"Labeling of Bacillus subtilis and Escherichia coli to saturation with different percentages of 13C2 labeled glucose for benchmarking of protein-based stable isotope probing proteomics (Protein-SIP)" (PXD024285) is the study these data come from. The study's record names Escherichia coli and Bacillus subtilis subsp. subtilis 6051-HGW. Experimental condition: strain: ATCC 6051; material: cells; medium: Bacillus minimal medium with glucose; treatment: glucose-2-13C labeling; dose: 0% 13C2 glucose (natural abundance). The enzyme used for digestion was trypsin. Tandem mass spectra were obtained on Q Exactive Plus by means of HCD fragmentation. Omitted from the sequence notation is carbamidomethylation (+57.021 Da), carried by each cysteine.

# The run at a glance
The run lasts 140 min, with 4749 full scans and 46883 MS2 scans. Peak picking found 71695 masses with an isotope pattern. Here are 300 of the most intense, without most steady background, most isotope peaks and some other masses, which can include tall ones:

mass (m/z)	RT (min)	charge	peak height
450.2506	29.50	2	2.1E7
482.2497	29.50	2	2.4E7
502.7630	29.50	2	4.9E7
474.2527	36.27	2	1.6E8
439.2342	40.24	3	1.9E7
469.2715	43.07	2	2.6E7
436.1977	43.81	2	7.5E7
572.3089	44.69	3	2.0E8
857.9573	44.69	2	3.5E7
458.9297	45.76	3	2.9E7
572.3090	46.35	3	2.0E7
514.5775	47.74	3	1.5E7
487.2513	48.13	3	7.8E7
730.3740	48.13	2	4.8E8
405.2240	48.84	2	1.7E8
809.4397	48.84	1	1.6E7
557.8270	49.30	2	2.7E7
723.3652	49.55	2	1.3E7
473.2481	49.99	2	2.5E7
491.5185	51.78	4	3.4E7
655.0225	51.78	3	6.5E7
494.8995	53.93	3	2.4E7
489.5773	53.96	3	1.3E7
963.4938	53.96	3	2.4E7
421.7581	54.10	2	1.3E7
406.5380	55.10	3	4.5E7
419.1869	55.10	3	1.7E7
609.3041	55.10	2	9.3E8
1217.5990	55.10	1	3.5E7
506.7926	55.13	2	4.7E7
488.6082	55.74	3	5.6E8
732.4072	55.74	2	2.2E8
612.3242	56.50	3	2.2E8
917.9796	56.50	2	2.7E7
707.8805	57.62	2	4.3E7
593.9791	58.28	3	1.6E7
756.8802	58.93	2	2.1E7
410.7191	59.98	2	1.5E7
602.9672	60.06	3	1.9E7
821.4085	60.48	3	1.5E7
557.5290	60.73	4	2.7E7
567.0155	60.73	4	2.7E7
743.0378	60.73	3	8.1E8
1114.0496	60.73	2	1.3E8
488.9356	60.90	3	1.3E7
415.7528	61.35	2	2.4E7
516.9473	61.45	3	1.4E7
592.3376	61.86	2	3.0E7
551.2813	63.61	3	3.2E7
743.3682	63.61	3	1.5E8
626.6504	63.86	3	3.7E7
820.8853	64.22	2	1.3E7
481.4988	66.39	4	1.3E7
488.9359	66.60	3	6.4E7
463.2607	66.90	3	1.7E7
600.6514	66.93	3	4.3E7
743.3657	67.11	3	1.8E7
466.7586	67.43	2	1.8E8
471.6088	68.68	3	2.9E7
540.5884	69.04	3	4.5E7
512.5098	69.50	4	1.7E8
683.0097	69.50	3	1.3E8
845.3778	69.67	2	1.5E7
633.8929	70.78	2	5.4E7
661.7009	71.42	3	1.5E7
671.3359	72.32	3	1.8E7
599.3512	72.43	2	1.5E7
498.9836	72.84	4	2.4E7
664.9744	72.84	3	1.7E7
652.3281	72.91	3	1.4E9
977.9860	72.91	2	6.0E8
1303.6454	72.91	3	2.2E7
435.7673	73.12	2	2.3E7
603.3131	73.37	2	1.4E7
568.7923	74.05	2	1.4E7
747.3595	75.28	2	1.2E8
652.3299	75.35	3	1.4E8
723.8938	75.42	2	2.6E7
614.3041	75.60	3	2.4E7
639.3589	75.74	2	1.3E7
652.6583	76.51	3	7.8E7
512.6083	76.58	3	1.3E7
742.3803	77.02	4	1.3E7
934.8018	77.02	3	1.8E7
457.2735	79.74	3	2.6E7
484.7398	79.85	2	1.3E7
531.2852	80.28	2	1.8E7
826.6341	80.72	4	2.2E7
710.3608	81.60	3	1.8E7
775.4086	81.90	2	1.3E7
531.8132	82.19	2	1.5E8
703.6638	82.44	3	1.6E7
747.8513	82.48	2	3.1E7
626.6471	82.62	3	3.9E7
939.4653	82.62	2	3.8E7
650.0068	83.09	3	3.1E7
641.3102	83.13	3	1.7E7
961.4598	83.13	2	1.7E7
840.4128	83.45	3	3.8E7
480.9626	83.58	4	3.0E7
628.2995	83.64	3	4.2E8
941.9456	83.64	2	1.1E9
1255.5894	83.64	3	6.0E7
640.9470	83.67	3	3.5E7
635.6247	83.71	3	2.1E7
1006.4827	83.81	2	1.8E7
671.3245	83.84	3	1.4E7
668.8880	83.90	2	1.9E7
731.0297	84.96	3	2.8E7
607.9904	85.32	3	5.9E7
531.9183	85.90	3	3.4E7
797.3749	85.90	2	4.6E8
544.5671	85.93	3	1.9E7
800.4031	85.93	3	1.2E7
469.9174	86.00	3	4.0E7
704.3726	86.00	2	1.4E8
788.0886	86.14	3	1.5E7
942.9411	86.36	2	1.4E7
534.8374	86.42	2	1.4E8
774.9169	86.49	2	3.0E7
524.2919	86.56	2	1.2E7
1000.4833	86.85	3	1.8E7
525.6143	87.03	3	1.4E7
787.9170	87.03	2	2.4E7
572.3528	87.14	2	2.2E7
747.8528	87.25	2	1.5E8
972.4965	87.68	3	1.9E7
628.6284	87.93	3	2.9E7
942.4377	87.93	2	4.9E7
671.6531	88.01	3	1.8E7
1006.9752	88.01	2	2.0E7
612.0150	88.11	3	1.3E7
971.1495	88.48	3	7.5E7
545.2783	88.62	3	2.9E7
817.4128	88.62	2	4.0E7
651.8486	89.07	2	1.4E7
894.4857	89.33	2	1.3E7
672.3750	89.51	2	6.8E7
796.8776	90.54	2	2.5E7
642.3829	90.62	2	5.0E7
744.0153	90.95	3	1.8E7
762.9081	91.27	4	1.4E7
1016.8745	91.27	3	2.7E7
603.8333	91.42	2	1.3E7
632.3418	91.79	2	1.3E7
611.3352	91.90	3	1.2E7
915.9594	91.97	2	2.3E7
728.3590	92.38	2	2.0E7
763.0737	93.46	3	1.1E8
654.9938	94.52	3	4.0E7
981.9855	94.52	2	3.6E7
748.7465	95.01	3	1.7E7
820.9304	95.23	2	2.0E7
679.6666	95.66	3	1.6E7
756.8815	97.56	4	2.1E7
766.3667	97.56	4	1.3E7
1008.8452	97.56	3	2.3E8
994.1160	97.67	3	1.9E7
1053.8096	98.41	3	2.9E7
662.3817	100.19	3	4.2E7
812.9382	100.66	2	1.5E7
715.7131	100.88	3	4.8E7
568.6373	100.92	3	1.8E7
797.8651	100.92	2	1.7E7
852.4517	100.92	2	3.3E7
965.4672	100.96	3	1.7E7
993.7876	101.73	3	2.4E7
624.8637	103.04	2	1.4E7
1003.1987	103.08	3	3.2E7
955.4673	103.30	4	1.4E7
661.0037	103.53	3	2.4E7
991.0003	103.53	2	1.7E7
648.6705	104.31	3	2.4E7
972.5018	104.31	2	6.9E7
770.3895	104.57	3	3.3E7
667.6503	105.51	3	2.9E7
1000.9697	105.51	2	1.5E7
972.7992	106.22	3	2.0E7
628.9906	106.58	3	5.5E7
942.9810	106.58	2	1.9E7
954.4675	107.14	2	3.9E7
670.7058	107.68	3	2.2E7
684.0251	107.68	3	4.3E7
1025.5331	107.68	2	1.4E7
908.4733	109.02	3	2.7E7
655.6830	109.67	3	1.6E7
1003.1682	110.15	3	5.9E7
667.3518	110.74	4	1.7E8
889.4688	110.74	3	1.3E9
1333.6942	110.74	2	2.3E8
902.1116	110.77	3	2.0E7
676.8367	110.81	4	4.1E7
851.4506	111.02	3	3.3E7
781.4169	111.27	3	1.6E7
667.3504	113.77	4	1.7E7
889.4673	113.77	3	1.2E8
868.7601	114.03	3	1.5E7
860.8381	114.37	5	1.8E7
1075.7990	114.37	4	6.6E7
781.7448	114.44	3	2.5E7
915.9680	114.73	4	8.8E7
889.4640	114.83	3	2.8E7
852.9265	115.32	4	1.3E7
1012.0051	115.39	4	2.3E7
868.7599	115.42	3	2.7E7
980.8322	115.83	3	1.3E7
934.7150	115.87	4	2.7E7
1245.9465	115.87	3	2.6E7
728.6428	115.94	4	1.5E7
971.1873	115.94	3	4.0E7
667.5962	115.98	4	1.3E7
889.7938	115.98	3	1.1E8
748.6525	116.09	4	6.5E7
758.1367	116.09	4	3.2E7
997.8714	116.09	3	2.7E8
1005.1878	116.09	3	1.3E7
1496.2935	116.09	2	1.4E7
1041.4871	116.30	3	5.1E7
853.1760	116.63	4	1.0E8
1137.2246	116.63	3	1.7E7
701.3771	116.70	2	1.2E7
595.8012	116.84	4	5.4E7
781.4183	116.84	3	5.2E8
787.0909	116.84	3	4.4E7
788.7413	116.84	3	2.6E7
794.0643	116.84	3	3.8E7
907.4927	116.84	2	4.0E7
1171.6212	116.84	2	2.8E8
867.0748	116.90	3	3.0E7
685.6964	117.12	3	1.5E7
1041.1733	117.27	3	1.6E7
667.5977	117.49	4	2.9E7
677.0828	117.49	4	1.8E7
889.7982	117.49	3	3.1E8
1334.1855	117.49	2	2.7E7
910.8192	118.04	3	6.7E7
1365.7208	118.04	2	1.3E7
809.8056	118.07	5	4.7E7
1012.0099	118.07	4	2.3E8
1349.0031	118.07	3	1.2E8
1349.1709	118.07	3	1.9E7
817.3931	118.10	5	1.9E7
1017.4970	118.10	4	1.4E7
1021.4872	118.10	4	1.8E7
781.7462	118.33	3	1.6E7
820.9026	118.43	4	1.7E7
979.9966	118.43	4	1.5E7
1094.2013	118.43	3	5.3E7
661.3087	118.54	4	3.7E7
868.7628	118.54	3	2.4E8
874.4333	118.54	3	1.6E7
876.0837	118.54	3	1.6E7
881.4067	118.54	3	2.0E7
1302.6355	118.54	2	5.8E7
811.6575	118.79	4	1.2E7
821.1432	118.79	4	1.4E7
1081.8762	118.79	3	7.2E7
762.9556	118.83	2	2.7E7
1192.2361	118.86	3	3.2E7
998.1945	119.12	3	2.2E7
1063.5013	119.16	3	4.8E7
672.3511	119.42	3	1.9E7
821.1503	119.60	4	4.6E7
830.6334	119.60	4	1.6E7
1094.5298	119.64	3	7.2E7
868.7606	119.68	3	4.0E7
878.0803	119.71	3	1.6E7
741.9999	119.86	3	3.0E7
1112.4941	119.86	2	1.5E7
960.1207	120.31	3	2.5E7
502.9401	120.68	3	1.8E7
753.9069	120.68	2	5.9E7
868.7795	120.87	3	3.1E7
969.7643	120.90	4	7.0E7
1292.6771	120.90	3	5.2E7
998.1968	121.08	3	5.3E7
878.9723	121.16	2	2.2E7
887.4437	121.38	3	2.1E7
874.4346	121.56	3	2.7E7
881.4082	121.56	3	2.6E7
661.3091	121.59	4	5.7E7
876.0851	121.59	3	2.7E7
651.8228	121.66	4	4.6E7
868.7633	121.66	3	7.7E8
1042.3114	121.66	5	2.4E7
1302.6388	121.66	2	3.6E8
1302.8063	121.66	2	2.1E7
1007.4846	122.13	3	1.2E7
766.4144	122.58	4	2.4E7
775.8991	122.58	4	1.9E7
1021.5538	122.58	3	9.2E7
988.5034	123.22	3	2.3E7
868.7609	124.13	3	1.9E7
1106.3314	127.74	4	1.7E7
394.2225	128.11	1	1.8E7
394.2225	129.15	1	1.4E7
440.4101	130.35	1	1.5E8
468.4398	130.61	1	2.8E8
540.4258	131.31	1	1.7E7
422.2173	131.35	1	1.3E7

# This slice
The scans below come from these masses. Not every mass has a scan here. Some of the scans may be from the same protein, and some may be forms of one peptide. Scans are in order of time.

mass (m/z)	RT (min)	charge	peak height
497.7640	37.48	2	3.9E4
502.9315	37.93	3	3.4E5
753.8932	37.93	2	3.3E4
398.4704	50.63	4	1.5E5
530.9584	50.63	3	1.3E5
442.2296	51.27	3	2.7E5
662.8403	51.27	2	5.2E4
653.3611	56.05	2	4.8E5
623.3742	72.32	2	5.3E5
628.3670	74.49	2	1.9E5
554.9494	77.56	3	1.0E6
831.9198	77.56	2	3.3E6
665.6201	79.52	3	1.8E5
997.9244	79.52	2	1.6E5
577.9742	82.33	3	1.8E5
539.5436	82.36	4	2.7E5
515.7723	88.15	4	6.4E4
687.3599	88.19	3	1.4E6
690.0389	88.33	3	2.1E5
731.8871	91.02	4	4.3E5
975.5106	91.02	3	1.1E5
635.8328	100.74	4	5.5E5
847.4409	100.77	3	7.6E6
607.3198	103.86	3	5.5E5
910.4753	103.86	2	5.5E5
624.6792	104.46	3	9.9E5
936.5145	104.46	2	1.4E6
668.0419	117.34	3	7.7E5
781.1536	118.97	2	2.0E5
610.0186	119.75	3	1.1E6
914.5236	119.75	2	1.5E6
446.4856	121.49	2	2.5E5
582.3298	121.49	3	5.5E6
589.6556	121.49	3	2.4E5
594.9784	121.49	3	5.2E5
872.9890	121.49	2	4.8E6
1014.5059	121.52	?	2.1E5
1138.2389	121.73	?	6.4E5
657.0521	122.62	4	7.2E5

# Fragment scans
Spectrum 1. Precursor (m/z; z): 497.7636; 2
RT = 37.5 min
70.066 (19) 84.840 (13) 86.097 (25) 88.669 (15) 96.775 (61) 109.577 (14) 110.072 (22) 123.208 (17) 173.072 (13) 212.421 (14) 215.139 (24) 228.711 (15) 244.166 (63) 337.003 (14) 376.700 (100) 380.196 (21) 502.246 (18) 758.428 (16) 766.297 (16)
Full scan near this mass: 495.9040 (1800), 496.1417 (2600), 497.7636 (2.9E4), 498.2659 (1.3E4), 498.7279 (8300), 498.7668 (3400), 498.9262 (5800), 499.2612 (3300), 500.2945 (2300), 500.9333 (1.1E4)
Putative IDs:
#1 IEHIEEPK (prob. 0.98)
Peak assignments:
- immonium P, 70.066
- immonium L/I, 86.097
- immonium H, 110.072
- a2, 215.139
- y2, 244.166
- y6^2, 376.700
- b3, 380.196
- y4, 502.246

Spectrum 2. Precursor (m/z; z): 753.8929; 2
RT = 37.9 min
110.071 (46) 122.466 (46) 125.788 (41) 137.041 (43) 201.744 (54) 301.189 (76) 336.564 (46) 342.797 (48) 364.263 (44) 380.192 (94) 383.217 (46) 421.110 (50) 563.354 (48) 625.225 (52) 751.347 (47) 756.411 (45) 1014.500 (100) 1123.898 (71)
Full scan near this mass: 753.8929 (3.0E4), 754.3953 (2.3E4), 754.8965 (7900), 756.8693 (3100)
Compared with scan 1, this peptide measures about 512.26 Da heavier. Recurring here: scan 1's b3. Shifted by that mass: that scan's y2 to 756.411 (y7 here), y4 to 1014.500 (y9 here).
Putative IDs:
#1 IEHIEEPKTEPGK (prob. 0.90)
Peak assignments:
- immonium H, 110.071
- y3, 301.189
- b3, 380.192
- y7, 756.411
- y9, 1014.500

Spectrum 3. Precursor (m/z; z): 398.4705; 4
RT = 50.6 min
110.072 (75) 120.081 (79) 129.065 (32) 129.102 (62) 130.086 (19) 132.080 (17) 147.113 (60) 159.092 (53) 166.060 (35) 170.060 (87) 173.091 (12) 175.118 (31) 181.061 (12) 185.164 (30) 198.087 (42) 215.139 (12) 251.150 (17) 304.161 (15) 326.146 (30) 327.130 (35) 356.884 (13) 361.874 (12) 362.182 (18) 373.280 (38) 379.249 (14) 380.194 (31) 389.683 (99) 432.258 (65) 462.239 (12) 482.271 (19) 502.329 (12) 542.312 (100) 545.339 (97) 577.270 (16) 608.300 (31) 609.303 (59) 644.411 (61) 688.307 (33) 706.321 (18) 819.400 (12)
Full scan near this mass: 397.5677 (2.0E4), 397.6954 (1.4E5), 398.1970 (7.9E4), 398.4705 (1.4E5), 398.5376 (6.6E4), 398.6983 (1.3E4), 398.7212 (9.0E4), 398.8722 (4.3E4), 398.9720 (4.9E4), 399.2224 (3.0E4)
Putative IDs:
#1 GAEIHPNDIVIKER (prob. 0.99)
Peak assignments:
- immonium H, 110.072
- b2, 129.065
- y1, 175.118
- y2, 304.161
- internal-PND, 327.130
- y9^3, 361.874
- internal-EIH-18, 362.182
- y6^2, 379.249
- internal-EIH, 380.194
- y3, 432.258
- y9^2, 542.312
- y4, 545.339
- y5, 644.411

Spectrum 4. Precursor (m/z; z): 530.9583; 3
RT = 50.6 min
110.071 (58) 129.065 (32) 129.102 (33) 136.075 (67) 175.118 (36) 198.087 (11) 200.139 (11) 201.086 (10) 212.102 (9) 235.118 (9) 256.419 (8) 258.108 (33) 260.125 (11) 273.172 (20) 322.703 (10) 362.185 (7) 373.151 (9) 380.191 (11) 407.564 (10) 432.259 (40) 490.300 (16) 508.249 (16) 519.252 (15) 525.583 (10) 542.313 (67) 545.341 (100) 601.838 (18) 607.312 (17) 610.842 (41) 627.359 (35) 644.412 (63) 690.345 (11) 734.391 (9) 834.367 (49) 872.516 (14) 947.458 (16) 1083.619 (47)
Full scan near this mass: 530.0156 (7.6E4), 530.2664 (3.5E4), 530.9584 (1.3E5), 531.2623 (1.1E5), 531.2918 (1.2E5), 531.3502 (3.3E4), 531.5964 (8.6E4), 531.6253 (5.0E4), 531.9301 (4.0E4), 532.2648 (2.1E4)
The same neutral mass as scan 3, in a different charge state and at about the same time. Recurring here: that scan's b2, y1, y3, y4, y5 and y9^2.
Putative IDs:
#1 GAEIHPNDIVIKER (prob. 0.99)
Peak assignments:
- immonium H, 110.071
- b2, 129.065
- y1, 175.118
- internal-AE, 201.086
- internal-PN, 212.102
- internal-HP, 235.118
- b3, 258.108
- y4^2, 273.172
- y5^2, 322.703
- internal-EIH, 380.191
- y3, 432.259
- b5, 508.249
- y9^2, 542.313
- y4, 545.341
- y10-18^2, 601.838
- y10^2, 610.842
- y5, 644.412
- b8, 834.367
- y7, 872.516
- b9, 947.458
- y9, 1083.619

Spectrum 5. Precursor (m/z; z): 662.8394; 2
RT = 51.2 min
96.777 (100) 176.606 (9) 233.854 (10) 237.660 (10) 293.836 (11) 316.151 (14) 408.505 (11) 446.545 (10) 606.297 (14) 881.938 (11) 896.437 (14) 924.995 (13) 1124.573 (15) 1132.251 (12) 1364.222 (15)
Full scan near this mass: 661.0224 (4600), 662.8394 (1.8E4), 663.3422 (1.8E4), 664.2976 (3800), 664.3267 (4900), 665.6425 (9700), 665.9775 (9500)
Putative IDs:
#1 ISDLVDESYKR (prob. 0.90)
Peak assignments:
- b3, 316.151
- y10^2, 606.297
- y7, 896.437
- y9, 1124.573

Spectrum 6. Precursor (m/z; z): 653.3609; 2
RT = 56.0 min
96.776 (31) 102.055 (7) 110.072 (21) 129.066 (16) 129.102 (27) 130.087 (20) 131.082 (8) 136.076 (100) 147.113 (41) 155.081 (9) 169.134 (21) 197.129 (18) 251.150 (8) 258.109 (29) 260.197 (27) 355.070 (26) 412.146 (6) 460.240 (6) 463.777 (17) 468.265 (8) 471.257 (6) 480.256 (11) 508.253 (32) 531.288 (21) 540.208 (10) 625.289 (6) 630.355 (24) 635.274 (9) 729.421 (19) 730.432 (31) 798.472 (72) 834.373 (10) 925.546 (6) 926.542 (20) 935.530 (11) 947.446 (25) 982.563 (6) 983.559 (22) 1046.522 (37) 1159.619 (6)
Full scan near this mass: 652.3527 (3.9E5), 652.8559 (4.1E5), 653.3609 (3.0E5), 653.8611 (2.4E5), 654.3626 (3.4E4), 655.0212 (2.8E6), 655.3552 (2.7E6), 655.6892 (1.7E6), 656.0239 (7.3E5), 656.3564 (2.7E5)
Relative to scan 3, this peptide measures about 285.15 Da lighter. Shared peaks include scan 3's b2. Shifted by that mass: scan 3's y3 to 147.113 (y1 here), y4 to 260.197 (y2 here).
Putative IDs:
#1 GAEIHPNDIVIK (prob. 0.99)
Peak assignments:
- immonium E, 102.055
- immonium H, 110.072
- b2, 129.066
- y1-18, 129.102
- y1-17, 130.087
- y1, 147.113
- internal-IH, 251.150
- b3, 258.109
- y2, 260.197
- y8^2, 468.265
- a5, 480.256
- b5, 508.253
- y7, 798.472
- b8, 834.373
- y8, 935.530
- b9, 947.446
- b10, 1046.522
- b11, 1159.619

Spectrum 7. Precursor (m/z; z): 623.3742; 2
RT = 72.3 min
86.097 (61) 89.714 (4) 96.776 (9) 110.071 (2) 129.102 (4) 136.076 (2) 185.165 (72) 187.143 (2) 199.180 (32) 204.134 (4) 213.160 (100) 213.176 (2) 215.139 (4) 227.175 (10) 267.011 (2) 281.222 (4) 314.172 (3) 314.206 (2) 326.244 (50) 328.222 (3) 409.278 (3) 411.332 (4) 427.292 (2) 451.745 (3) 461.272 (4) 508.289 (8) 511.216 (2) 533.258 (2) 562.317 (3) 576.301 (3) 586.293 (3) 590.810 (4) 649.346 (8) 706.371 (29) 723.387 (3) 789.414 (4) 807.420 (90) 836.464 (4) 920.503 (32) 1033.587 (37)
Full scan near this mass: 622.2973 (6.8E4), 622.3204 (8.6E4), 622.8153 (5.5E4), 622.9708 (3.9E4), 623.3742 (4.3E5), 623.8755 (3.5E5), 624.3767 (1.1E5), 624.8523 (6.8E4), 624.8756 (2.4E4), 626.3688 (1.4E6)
Putative IDs:
#1 LVLITGSTSGIGK (prob. 0.99)
Peak assignments:
- immonium L/I, 86.097
- y1-18, 129.102
- a2, 185.165
- internal-IT-28, 187.143
- internal-LI-28, 199.180
- y2, 204.134
- b2, 213.160
- internal-IT, 215.139
- internal-LI, 227.175
- b3, 326.244
- internal-LIT, 328.222
- internal-VLIT, 427.292
- y10-18^2, 451.745
- y5, 461.272
- y11-18^2, 508.289
- y6, 562.317
- y7, 649.346
- y8, 706.371
- y9-18, 789.414
- y9, 807.420
- y10, 920.503
- y11, 1033.587

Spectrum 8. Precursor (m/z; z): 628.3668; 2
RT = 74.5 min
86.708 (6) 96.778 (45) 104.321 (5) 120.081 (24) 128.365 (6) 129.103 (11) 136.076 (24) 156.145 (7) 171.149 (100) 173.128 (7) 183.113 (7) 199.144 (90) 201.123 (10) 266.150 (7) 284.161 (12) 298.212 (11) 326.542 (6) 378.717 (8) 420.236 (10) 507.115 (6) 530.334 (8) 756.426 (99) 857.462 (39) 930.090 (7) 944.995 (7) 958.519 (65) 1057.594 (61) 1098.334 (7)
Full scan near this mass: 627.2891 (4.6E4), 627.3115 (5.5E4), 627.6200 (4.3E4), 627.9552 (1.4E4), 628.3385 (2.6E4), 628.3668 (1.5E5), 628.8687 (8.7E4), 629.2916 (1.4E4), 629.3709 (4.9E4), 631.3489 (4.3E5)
Putative IDs:
#1 VVVTTPELLER (prob. 0.99)
Peak assignments:
- a2, 171.149
- internal-VT-28, 173.128
- internal-VT-18, 183.113
- b2, 199.144
- internal-VT, 201.123
- b3, 298.212
- y6^2, 378.717
- y7-18^2, 420.236
- y4, 530.334
- y6, 756.426
- y7, 857.462
- y8, 958.519
- y9, 1057.594

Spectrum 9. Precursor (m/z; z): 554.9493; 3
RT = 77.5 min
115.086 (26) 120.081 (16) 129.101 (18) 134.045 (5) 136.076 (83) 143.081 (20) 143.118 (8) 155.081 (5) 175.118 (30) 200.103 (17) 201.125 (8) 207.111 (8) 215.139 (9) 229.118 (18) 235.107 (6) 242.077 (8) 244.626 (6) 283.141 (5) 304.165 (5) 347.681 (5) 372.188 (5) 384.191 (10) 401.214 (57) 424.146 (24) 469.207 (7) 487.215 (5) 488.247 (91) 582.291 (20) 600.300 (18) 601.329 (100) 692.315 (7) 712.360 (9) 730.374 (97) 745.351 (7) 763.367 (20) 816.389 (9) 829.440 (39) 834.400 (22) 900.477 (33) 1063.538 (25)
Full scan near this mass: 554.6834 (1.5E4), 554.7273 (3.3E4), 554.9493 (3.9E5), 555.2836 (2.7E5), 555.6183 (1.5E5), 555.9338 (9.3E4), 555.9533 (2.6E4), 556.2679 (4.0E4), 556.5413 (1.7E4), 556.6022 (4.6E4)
Putative IDs:
#1 AAGATDIYAVELSPER (prob. 0.99)
Peak assignments:
- a2, 115.086
- immonium Y, 136.076
- b2, 143.081
- y1, 175.118
- b3, 200.103
- internal-LS, 201.125
- internal-YA-28, 207.111
- internal-DI, 229.118
- internal-YA, 235.107
- y4^2, 244.626
- y2, 304.165
- b5, 372.188
- y3-17, 384.191
- y3, 401.214
- b6-18, 469.207
- b6, 487.215
- y4, 488.247
- b7-18, 582.291
- b7, 600.300
- y5, 601.329
- y6-18, 712.360
- y6, 730.374
- b8-18, 745.351
- b8, 763.367
- b9-18, 816.389
- y7, 829.440
- b9, 834.400
- y8, 900.477
- y9, 1063.538

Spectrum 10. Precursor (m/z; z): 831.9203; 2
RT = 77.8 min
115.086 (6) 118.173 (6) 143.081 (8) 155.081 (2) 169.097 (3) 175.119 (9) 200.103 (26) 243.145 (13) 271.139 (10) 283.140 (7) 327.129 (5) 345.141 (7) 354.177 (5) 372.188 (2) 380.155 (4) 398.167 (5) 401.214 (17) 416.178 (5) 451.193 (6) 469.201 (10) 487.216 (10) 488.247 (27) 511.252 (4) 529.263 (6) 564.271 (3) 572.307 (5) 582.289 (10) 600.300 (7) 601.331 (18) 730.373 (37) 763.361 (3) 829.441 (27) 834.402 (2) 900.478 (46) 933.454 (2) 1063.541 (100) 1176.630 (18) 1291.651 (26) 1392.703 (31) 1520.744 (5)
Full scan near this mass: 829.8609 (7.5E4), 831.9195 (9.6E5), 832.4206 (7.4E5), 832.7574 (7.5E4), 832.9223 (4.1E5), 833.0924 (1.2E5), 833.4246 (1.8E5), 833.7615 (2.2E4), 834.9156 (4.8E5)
The same neutral mass as scan 9, at another charge and at about the same time. Recurring here: that scan's y1, y3, y4, y5, y6, y7, y8 and y9.
Putative IDs:
#1 AAGATDIYAVELSPER (prob. 0.99)
Peak assignments:
- a2, 115.086
- b2, 143.081
- y1, 175.119
- b3, 200.103
- a4, 243.145
- b4, 271.139
- internal-GATD, 345.141
- b5-18, 354.177
- b5, 372.188
- y3, 401.214
- b6-18, 469.201
- b6, 487.216
- y4, 488.247
- a7, 572.307
- b7-18, 582.289
- b7, 600.300
- y5, 601.331
- y6, 730.373
- b8, 763.361
- y7, 829.441
- b9, 834.402
- y8, 900.478
- y9, 1063.541
- y10, 1176.630
- y11, 1291.651
- y12, 1392.703

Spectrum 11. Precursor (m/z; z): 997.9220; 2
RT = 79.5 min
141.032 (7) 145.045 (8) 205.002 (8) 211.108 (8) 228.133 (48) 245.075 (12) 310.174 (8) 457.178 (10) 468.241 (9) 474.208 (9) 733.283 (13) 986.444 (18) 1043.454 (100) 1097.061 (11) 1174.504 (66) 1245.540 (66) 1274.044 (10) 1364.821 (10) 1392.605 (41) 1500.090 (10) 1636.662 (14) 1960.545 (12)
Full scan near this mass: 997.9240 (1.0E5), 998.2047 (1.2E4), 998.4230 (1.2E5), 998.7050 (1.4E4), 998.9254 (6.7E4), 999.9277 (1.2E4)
Putative IDs:
#1 LNMDEFAMGSSTENSAYK (prob. 0.90)
Peak assignments:
- b2-17, 211.108
- b2, 228.133
- internal-DE, 245.075
- y2, 310.174
- b4-17, 457.178
- y4, 468.241
- b4, 474.208
- b6-17, 733.283
- y9, 986.444
- y10, 1043.454
- y11, 1174.504
- y12, 1245.540
- y13, 1392.605
- y15, 1636.662

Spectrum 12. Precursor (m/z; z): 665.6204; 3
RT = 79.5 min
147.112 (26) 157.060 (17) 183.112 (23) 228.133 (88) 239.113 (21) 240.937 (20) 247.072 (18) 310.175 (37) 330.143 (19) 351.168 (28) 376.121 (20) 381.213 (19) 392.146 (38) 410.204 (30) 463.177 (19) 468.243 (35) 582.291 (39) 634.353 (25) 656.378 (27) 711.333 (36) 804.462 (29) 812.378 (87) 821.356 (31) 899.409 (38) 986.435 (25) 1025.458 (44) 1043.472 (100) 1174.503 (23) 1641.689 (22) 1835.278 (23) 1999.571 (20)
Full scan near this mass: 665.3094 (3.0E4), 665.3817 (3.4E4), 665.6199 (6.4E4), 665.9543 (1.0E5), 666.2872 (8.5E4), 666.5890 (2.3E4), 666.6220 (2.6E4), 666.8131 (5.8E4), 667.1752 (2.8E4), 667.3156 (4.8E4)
Same neutral mass as scan 11, at another charge and at about the same time. The peaks in common include scan 11's b2, y2, y4, y9, y10 and y11.
Putative IDs:
#1 LNMDEFAMGSSTENSAYK (prob. 0.99)
Peak assignments:
- y1, 147.112
- b2, 228.133
- y2, 310.175
- y3, 381.213
- internal-DEF, 392.146
- y4, 468.243
- y5, 582.291
- y6, 711.333
- y7, 812.378
- b7, 821.356
- y8, 899.409
- y9, 986.435
- y10-18, 1025.458
- y10, 1043.472
- y11, 1174.503

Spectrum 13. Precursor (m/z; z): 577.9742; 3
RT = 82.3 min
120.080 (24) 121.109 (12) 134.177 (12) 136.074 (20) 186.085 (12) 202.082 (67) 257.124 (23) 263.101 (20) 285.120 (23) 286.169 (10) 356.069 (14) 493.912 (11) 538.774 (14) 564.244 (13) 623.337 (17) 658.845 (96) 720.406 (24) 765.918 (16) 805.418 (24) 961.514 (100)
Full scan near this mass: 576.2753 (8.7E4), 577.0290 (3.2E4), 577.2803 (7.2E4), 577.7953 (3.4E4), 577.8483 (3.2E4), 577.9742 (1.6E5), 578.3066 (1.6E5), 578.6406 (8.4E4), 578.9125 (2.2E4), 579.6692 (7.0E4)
Putative IDs:
#1 SNTLANAVGVLKEEMR (prob. 0.90)
Peak assignments:
- internal-AN, 186.085
- b2, 202.082
- internal-ANA, 257.124
- b3-18, 285.120
- y4, 564.244
- y11^2, 623.337
- y12^2, 658.845
- y14^2, 765.918
- y6, 805.418
- y8, 961.514

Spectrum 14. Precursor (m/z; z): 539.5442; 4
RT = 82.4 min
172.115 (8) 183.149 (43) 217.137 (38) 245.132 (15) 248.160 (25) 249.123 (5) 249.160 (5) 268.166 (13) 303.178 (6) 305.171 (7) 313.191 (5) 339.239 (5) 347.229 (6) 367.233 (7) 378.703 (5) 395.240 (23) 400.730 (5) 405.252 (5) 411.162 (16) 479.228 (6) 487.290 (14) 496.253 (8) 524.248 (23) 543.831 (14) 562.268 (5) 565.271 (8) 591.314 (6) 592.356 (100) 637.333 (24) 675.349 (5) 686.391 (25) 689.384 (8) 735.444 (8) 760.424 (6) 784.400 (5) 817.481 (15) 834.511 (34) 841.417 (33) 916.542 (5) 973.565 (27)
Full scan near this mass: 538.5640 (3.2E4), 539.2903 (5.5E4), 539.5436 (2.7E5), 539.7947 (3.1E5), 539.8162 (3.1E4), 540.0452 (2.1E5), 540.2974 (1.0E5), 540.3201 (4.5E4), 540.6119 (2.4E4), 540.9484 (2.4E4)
Putative IDs:
#1 SEHGLLFGMPIGVKDNIVTK (prob. 0.99)
Peak assignments:
- y2, 248.160
- internal-PIG, 268.166
- y3, 347.229
- internal-PIGV, 367.233
- y11^3, 395.240
- y7-17^2, 400.730
- b4, 411.162
- y9^2, 487.290
- a5, 496.253
- b5, 524.248
- y10^2, 543.831
- y11^2, 592.356
- b6, 637.333
- y13^2, 686.391
- y6, 689.384
- b7, 784.400
- y7, 817.481
- b8, 841.417
- y8, 916.542
- y9, 973.565

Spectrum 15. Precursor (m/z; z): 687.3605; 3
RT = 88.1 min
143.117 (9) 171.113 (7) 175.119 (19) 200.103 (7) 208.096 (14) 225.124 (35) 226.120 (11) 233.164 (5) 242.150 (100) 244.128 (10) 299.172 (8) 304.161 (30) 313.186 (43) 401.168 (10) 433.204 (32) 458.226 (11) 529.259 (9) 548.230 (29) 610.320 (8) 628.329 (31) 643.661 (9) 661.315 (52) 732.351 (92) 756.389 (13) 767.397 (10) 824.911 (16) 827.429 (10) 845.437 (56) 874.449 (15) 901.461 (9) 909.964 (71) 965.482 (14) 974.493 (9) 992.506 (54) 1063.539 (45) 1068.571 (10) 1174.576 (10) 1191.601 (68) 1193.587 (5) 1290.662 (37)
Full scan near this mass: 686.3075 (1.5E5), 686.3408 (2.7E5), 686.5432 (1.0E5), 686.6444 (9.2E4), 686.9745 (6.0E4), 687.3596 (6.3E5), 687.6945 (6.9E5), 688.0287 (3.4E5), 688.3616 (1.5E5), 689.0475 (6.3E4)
Putative IDs:
#1 IQAVDDKVQAFLALDEER (prob. 0.99)
Peak assignments:
- internal-AV-28, 143.117
- internal-AV, 171.113
- y1, 175.119
- internal-QA, 200.103
- b2-17, 225.124
- b2, 242.150
- internal-DK, 244.128
- internal-QAV, 299.172
- y2, 304.161
- b3, 313.186
- internal-AVDD, 401.168
- y3, 433.204
- internal-VDDK, 458.226
- y4, 548.230
- y5, 661.315
- y6, 732.351
- y13^2, 767.397
- y14^2, 824.911
- y7-18, 827.429
- y7, 845.437
- y15^2, 874.449
- y16^2, 909.964
- y17-17^2, 965.482
- y8-18, 974.493
- y8, 992.506
- y9, 1063.539
- b10, 1068.571
- y10-17, 1174.576
- y10, 1191.601
- y11, 1290.662

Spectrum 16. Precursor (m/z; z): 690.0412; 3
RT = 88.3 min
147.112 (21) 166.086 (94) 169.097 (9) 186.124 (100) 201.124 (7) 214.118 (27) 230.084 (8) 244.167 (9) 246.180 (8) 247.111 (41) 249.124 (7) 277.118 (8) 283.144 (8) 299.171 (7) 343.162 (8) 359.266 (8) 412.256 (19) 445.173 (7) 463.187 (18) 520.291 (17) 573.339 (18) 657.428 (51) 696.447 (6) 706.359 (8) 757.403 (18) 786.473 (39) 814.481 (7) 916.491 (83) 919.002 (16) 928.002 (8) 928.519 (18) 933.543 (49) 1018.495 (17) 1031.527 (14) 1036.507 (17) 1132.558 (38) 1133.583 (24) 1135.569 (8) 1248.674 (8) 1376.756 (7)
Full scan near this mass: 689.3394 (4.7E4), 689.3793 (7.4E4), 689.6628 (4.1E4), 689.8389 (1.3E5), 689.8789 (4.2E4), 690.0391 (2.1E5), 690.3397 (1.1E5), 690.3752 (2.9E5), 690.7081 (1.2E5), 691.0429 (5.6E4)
Putative IDs:
#1 NVEVLHQDTVFEGIQLVK (prob. 0.99)
Peak assignments:
- y1, 147.112
- a2, 186.124
- internal-TV, 201.124
- b2, 214.118
- y4^2, 244.167
- y2, 246.180
- internal-FE-28, 249.124
- internal-FE, 277.118
- internal-GIQ, 299.171
- b3, 343.162
- y3, 359.266
- internal-GIQL, 412.256
- y6, 657.428
- y13^2, 757.403
- y7, 786.473
- y16-18^2, 919.002
- y16^2, 928.002
- y8, 933.543
- b9-18, 1018.495
- b9, 1036.507
- b10, 1135.569
- y11, 1248.674
- y12, 1376.756

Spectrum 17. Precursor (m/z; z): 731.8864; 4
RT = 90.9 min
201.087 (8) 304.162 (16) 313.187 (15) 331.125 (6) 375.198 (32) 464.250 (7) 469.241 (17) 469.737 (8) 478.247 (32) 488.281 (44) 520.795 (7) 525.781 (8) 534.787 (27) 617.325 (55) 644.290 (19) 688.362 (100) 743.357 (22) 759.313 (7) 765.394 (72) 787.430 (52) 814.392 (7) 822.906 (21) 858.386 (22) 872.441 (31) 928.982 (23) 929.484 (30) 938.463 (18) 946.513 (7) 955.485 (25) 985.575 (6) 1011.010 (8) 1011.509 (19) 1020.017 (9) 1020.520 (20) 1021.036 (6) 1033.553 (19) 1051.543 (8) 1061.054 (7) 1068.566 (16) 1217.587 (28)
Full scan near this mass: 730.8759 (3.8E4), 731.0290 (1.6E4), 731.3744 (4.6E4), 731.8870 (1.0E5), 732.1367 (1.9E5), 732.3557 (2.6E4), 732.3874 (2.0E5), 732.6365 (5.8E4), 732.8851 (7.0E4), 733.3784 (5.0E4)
Putative IDs:
#1 QQKAEELGAIIVDPSKTDDVVAEIAER (prob. 0.99)
Peak assignments:
- internal-AE, 201.087
- y2, 304.162
- internal-PSK, 313.187
- y3, 375.198
- b9-18^2, 469.241
- b9-17^2, 469.737
- b9^2, 478.247
- y4, 488.281
- b10-18^2, 525.781
- b10^2, 534.787
- y5, 617.325
- internal-PSKTDD, 644.290
- y6, 688.362
- y14^2, 765.394
- y7, 787.430
- y15-17^2, 814.392
- y15^2, 822.906
- y16^2, 872.441
- y17^2, 928.982
- y17^2 iso1, 929.484
- b9-17, 938.463
- b9, 955.485
- b19-18^2, 1011.010
- b19-17^2, 1011.509
- b19^2, 1020.017
- b19^2 iso1, 1020.520
- y19^2, 1021.036
- b10-17, 1051.543
- b10, 1068.566

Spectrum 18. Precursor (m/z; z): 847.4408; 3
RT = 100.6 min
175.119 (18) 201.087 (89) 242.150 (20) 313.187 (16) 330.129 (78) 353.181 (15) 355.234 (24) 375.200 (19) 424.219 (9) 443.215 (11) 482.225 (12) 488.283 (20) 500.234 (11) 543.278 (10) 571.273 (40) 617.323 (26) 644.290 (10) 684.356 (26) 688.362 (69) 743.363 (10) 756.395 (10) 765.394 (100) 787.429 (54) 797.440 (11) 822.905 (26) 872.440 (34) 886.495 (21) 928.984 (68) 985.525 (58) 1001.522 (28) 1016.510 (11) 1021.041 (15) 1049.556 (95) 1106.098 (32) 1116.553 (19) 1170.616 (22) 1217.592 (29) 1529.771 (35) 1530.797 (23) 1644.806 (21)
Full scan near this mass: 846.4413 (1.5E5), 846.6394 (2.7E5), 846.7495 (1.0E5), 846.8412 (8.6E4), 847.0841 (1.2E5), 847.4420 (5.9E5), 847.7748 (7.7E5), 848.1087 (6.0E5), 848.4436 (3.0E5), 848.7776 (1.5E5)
Against scan 17, the neutral mass is about 384.22 Da lighter. The peaks in common include that scan's y5, y6, y7, y14^2, y15^2, y16^2, y17^2 and y19^2. Shifted by that mass: that scan's b9 to 571.273 (b6 here), b10 to 684.356 (b7 here).
Putative IDs:
#1 AEELGAIIVDPSKTDDVVAEIAER (prob. 0.99)
Peak assignments:
- y1, 175.119
- b2, 201.087
- internal-LGA, 242.150
- internal-PSK, 313.187
- b3, 330.129
- internal-LGAI, 355.234
- y3, 375.200
- b4, 443.215
- b5-18, 482.225
- y4, 488.283
- b5, 500.234
- a6, 543.278
- b6, 571.273
- y5, 617.323
- internal-PSKTDD, 644.290
- b7, 684.356
- y6, 688.362
- y14-18^2, 756.395
- y14^2, 765.394
- y7, 787.429
- b8, 797.440
- y15^2, 822.905
- y16^2, 872.440
- y8, 886.495
- y17^2, 928.984
- y18^2, 985.525
- y9, 1001.522
- y19^2, 1021.041
- y20^2, 1049.556
- y21^2, 1106.098
- y10, 1116.553
- y22^2, 1170.616
- y11, 1217.592
- y14, 1529.771
- y15, 1644.806

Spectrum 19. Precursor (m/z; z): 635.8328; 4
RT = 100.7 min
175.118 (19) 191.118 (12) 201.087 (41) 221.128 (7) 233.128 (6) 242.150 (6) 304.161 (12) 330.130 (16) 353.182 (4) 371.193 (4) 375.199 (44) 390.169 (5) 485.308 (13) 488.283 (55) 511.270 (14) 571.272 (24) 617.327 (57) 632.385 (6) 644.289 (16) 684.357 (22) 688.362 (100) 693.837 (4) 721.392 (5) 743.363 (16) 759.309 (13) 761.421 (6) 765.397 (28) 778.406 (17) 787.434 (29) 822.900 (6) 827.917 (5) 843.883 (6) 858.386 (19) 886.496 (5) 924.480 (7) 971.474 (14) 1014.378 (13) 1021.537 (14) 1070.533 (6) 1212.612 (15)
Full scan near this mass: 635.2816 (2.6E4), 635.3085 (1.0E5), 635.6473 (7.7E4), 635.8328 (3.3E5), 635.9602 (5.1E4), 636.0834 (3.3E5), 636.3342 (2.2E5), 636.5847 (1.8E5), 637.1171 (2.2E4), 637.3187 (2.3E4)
The same neutral mass as scan 18, in a different charge state and at about the same time. Recurring here: that scan's y3, y4, y5, y6, y7, y8, y14^2 and y15^2.
Putative IDs:
#1 AEELGAIIVDPSKTDDVVAEIAER (prob. 0.99)
Peak assignments:
- y1, 175.118
- b2, 201.087
- internal-LGA, 242.150
- y2, 304.161
- b3, 330.130
- internal-ELGA, 371.193
- y3, 375.199
- y4, 488.283
- b6, 571.272
- y5, 617.327
- internal-PSKTDD, 644.289
- b7, 684.357
- y6, 688.362
- y14^2, 765.397
- y7, 787.434
- y15^2, 822.900
- b16^2, 827.917
- y8, 886.496

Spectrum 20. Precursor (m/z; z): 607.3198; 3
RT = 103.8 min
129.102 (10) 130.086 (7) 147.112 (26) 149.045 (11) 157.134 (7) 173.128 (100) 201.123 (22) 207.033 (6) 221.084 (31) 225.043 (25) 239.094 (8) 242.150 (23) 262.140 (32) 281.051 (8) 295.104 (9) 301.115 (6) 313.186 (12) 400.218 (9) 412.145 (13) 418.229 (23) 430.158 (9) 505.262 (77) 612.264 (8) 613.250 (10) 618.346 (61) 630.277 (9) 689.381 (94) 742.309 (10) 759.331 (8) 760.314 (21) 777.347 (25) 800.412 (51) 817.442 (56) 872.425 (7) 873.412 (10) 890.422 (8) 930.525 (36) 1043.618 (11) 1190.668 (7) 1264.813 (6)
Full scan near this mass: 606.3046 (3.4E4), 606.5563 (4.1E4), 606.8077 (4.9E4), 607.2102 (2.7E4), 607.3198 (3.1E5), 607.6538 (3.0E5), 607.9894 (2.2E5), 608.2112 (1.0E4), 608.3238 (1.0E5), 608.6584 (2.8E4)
Putative IDs:
#1 TVEDNAFLLQAISGVDK (prob. 0.99)
Peak assignments:
- y1-18, 129.102
- y1-17, 130.086
- y1, 147.112
- a2, 173.128
- b2, 201.123
- internal-LQ, 242.150
- y2, 262.140
- internal-DNA, 301.115
- internal-LQA, 313.186
- y4-18, 400.218
- y4, 418.229
- internal-EDNA, 430.158
- y5, 505.262
- b6-18, 612.264
- b6-17, 613.250
- y6, 618.346
- b6, 630.277
- y7, 689.381
- b7-18, 759.331
- b7-17, 760.314
- b7, 777.347
- y8-17, 800.412
- y8, 817.442
- b8-18, 872.425
- b8, 890.422
- y9, 930.525
- y10, 1043.618
- y11, 1190.668

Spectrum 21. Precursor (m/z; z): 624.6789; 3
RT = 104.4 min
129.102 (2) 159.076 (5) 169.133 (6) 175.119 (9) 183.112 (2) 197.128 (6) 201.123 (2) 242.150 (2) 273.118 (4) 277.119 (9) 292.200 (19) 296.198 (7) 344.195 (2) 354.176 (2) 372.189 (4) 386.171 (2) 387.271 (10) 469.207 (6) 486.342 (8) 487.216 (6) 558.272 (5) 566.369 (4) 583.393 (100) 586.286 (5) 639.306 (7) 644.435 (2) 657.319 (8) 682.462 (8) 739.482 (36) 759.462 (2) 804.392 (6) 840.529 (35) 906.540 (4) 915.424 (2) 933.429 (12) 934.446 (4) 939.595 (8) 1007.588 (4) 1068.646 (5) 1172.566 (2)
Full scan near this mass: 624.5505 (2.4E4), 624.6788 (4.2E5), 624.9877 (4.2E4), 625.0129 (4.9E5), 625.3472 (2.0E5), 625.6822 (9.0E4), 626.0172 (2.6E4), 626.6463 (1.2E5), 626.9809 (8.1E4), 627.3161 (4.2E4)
Putative IDs:
#1 TGGGVDVAFEVTGVPVVLR (prob. 0.99)
Peak assignments:
- b2, 159.076
- internal-VP-28, 169.133
- y1, 175.119
- internal-VT-18, 183.112
- internal-VP, 197.128
- internal-VT, 201.123
- b4, 273.118
- internal-FE, 277.119
- y5^2, 292.200
- internal-VPV, 296.198
- a5, 344.195
- b5-18, 354.176
- b5, 372.189
- y3, 387.271
- b6-18, 469.207
- y4, 486.342
- b6, 487.216
- y5-17, 566.369
- y5, 583.393
- b7, 586.286
- b8-18, 639.306
- b8, 657.319
- y6, 682.462
- y7, 739.482
- b9, 804.392
- y8, 840.529
- b10-18, 915.424
- b10, 933.429
- y9, 939.595
- y10, 1068.646
- b13-18, 1172.566

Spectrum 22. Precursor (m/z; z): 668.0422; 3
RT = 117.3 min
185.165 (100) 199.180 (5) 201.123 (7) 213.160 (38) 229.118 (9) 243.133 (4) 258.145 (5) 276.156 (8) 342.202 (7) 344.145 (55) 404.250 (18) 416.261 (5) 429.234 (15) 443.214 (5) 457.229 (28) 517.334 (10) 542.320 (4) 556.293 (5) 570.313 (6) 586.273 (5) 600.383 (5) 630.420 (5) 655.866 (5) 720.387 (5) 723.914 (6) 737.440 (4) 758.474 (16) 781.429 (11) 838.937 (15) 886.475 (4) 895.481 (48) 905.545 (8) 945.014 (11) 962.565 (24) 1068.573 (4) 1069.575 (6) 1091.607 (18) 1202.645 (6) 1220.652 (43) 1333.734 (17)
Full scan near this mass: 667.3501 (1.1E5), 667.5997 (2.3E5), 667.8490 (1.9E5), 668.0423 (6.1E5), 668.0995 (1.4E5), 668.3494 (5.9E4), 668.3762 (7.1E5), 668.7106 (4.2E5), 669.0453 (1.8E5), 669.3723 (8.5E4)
Putative IDs:
#1 IVLDDLIEEGFGALIKEK (prob. 0.99)
Peak assignments:
- a2, 185.165
- internal-LD-28, 201.123
- b2, 213.160
- internal-LD, 229.118
- internal-IE, 243.133
- y2-18, 258.145
- y2, 276.156
- internal-DLI, 342.202
- internal-LDD, 344.145
- y3, 404.250
- internal-VLDD, 443.214
- internal-LDDL, 457.229
- y4, 517.334
- b5, 556.293
- y5, 630.420
- y13^2, 723.914
- y7, 758.474
- y14^2, 781.429
- y15^2, 838.937
- y16-18^2, 886.475
- y16^2, 895.481
- y8, 905.545
- y17^2, 945.014
- y9, 962.565
- y10, 1091.607
- y11-18, 1202.645
- y11, 1220.652
- y12, 1333.734
Likely also present: NSQDGISLIQTAEGALTETHAILQR/4 at m/z 667.35, with y3 416.261, y5 600.383, y6 737.440, y9 1068.573

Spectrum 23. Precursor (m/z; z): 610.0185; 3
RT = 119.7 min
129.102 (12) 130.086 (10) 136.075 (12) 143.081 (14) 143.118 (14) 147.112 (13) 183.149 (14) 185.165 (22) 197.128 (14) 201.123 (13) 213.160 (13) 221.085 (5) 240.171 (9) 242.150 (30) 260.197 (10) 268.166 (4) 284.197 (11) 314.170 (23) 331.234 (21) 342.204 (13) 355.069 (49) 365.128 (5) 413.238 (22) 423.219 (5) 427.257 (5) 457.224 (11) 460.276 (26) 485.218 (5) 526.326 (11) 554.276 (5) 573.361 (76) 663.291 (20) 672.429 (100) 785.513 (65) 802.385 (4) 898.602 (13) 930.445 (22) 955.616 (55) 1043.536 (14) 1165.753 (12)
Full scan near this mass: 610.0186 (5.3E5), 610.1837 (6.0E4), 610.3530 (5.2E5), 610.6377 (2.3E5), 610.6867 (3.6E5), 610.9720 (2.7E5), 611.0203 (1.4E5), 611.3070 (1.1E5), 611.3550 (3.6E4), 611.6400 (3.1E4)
Putative IDs:
#1 AAVFGCGPIGLLVIEALK (prob. 0.99)
Peak assignments:
- y1-18, 129.102
- y1-17, 130.086
- b2, 143.081
- y1, 147.112
- internal-LV-28, 185.165
- internal-LV, 213.160
- b3, 242.150
- y2, 260.197
- internal-GPI, 268.166
- internal-IGL, 284.197
- internal-IEA, 314.170
- y3, 331.234
- internal-VIE, 342.204
- internal-FGC, 365.128
- internal-VIEA, 413.238
- internal-IEAL, 427.257
- y4, 460.276
- y5, 573.361
- b7, 663.291
- y6, 672.429
- y7, 785.513
- y8, 898.602
- b10, 930.445
- y9, 955.616
- b11, 1043.536
- y11, 1165.753

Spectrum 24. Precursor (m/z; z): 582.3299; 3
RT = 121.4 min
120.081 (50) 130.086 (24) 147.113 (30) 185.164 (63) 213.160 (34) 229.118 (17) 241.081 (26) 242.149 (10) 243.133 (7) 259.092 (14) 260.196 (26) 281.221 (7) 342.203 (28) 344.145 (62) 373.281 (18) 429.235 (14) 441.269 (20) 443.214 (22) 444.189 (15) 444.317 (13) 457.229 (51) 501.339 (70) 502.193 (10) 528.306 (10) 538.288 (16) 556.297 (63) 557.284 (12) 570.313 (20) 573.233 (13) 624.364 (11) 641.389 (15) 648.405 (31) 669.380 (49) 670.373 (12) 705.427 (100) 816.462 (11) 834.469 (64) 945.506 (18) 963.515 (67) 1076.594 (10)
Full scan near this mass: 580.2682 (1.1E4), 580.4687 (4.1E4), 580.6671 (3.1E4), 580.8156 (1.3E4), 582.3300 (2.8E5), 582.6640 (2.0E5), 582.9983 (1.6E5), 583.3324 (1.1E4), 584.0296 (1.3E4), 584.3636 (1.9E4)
Relative to scan 22, this peptide measures about 257.14 Da lighter. Recurring here: that scan's b2 and b5. Shifted by that mass: scan 22's y3 to 147.113 (y1 here), y4 to 260.196 (y2 here), y5 to 373.281 (y3 here), y7 to 501.339 (y5 here), y8 to 648.405 (y6 here).
Putative IDs:
#1 IVLDDLIEEGFGALIK (prob. 0.99)
Peak assignments:
- immonium F, 120.081
- y1-17, 130.086
- y1, 147.113
- a2, 185.164
- b2, 213.160
- internal-LD, 229.118
- internal-EE-18, 241.081
- internal-GAL, 242.149
- internal-IE, 243.133
- internal-EE, 259.092
- y2, 260.196
- internal-DLI, 342.203
- internal-LDD, 344.145
- y3, 373.281
- b4, 441.269
- internal-VLDD, 443.214
- y4, 444.317
- internal-LDDL, 457.229
- y5, 501.339
- a5, 528.306
- b5-18, 538.288
- b5, 556.297
- a6, 641.389
- y6, 648.405
- b6, 669.380
- y7, 705.427
- y8, 834.469
- y9-18, 945.506
- y9, 963.515
- y10, 1076.594

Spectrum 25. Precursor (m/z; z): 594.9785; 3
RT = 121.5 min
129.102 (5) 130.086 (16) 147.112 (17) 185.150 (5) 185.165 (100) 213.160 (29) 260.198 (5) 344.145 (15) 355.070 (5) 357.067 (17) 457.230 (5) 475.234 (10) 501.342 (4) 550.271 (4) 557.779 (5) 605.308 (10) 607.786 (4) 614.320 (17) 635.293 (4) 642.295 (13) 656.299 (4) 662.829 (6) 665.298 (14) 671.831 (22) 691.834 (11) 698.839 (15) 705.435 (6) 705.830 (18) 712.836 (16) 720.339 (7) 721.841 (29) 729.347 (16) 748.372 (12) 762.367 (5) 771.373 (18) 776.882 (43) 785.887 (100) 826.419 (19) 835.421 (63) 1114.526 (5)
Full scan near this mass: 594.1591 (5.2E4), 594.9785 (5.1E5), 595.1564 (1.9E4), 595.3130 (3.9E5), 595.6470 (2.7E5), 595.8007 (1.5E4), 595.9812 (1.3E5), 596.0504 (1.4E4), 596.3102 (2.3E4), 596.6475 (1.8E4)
Relative to scan 24, this peptide measures about 37.95 Da heavier. Recurring here: that scan's b2, y1, y2, y5 and y7.
Putative IDs:
#1 IVLDDLIEEGFGALIK plus a calcium ion in place of two protons (+37.947 Da), site not determined (prob. 0.90)
Peak assignments:
- y1-18, 129.102
- y1-17, 130.086
- y1, 147.112
- a2, 185.165
- b2, 213.160
- y2, 260.198
- internal-LDD, 344.145
- internal-LDDL, 457.230
- y5, 501.342
- y10^2, 557.779
- y11-18^2, 605.308
- y11^2, 614.320
- y12-18^2, 662.829
- y12^2, 671.831
- y7, 705.435
- y13-18^2, 720.339
- y13^2, 729.347
- y14-18^2, 776.882
- y14^2, 785.887
- y15-18^2, 826.419
- y15^2, 835.421

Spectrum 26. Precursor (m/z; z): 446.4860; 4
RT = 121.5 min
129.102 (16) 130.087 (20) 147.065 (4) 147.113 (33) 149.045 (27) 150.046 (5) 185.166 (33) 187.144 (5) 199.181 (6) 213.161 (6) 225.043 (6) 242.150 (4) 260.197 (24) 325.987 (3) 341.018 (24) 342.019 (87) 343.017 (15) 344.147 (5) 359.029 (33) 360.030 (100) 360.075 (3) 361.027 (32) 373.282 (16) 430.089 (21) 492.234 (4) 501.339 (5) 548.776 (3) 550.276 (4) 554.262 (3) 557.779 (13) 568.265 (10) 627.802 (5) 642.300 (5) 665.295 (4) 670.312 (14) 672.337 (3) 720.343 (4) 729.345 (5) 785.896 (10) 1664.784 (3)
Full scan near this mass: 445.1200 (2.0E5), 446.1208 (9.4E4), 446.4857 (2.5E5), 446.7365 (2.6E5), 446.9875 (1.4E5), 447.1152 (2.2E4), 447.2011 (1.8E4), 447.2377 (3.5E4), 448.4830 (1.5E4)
Putative IDs:
#1 IVLDDLIEEGFGALIK and a calcium ion in place of two protons (+37.947 Da), position not fixed by the fragments (prob. 0.40)
Peak assignments:
- y1-18, 129.102
- y1-17, 130.087
- y1, 147.113
- a2, 185.166
- y3^2, 187.144
- b2, 213.161
- internal-GAL, 242.150
- y2, 260.197
- internal-LDD, 344.147
- y3, 373.282
- y9-18^2, 492.234
- y5, 501.339
- y10-18^2, 548.776
- y10^2, 557.779
- y13-18^2, 720.343
- y13^2, 729.345
- y14^2, 785.896

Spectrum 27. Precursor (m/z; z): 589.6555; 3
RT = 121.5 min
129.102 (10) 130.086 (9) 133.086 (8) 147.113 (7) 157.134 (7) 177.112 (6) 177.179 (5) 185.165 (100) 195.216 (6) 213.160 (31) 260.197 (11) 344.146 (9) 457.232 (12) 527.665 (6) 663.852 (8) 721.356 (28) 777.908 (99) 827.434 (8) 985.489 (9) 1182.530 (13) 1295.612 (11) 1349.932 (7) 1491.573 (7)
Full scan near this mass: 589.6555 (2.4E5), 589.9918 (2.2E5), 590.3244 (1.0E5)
Putative IDs:
#1 IVLDDLIEEGFGALIK + a sodium ion in place of a proton (+21.982 Da) (site open) (prob. 0.40)
Peak assignments:
- y1-18, 129.102
- y1-17, 130.086
- y1, 147.113
- a2, 185.165
- b2, 213.160
- y2, 260.197
- internal-LDD, 344.146
- internal-LDDL, 457.232
- y12^2, 663.852
- y13^2, 721.356
- y14^2, 777.908
- y15^2, 827.434
- y9, 985.489

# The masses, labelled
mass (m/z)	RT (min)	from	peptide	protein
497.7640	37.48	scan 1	IEHIEEPK	bdhA
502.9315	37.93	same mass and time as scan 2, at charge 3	IEHIEEPKTEPGK	bdhA
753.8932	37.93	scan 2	IEHIEEPKTEPGK	bdhA
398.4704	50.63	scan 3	GAEIHPNDIVIKER	bdhA
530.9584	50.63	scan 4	GAEIHPNDIVIKER	bdhA
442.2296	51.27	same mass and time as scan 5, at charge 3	ISDLVDESYKR	gatA
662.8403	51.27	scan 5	ISDLVDESYKR	gatA
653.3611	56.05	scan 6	GAEIHPNDIVIK	bdhA
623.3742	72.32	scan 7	LVLITGSTSGIGK	yvrD
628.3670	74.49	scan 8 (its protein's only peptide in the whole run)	VVVTTPELLER	acsA (rests on one peptide)
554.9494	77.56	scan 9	AAGATDIYAVELSPER	bdhA
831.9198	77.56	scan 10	AAGATDIYAVELSPER	bdhA
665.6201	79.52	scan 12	LNMDEFAMGSSTENSAYK	gatA
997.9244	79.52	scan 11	LNMDEFAMGSSTENSAYK	gatA
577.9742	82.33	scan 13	SNTLANAVGVLKEEMR	trmFO
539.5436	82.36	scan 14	SEHGLLFGMPIGVKDNIVTK	gatA
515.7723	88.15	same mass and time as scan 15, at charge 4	IQAVDDKVQAFLALDEER	gatA
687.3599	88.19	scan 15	IQAVDDKVQAFLALDEER	gatA
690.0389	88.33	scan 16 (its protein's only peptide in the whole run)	NVEVLHQDTVFEGIQLVK	yddR (rests on one peptide)
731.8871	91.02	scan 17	QQKAEELGAIIVDPSKTDDVVAEIAER	bdhA
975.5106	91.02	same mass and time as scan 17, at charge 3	QQKAEELGAIIVDPSKTDDVVAEIAER	bdhA
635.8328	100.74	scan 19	AEELGAIIVDPSKTDDVVAEIAER	bdhA
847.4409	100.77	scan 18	AEELGAIIVDPSKTDDVVAEIAER	bdhA
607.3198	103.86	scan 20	TVEDNAFLLQAISGVDK	gatA
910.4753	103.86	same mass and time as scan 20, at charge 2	TVEDNAFLLQAISGVDK	gatA
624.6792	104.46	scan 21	TGGGVDVAFEVTGVPVVLR	bdhA
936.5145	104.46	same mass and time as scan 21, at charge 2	TGGGVDVAFEVTGVPVVLR	bdhA
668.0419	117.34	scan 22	IVLDDLIEEGFGALIKEK	bdhA
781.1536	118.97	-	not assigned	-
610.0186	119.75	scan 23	AAVFGCGPIGLLVIEALK	bdhA
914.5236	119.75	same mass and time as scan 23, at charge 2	AAVFGCGPIGLLVIEALK	bdhA
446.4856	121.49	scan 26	IVLDDLIEEGFGALIK and a calcium ion in place of two protons (+37.947 Da), position not fixed by the fragments (only a guess)	bdhA, if the peptide is right
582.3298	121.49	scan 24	IVLDDLIEEGFGALIK	bdhA
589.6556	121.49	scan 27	IVLDDLIEEGFGALIK, carrying a sodium ion in place of a proton (+21.982 Da) at an undetermined site (only a guess)	bdhA, if the peptide is right
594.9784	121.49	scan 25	IVLDDLIEEGFGALIK with a calcium ion in place of two protons (+37.947 Da); the site is not settled	bdhA
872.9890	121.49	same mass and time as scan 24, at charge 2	IVLDDLIEEGFGALIK	bdhA
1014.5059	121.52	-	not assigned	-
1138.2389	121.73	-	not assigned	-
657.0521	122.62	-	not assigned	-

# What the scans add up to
- Scans 1, 2, 3, 4, 6, 9, 10, 17, 18, 19, 21, 22, 23, 24 and 25: 11 peptides of (R,R)-butanediol dehydrogenase (bdhA, O34788). These scans cover residues 14-26, 172-251, 272-285 and 319-336 of its 346 residues. Scans 26 and 27 may belong here too.
- Scans 5, 11, 12, 14, 15 and 20: 5 peptides of Glutamyl-tRNA(Gln) amidotransferase subunit A (gatA, O06491). These scans cover residues 22-50, 66-85, 122-139 and 219-235 of its 485 residues.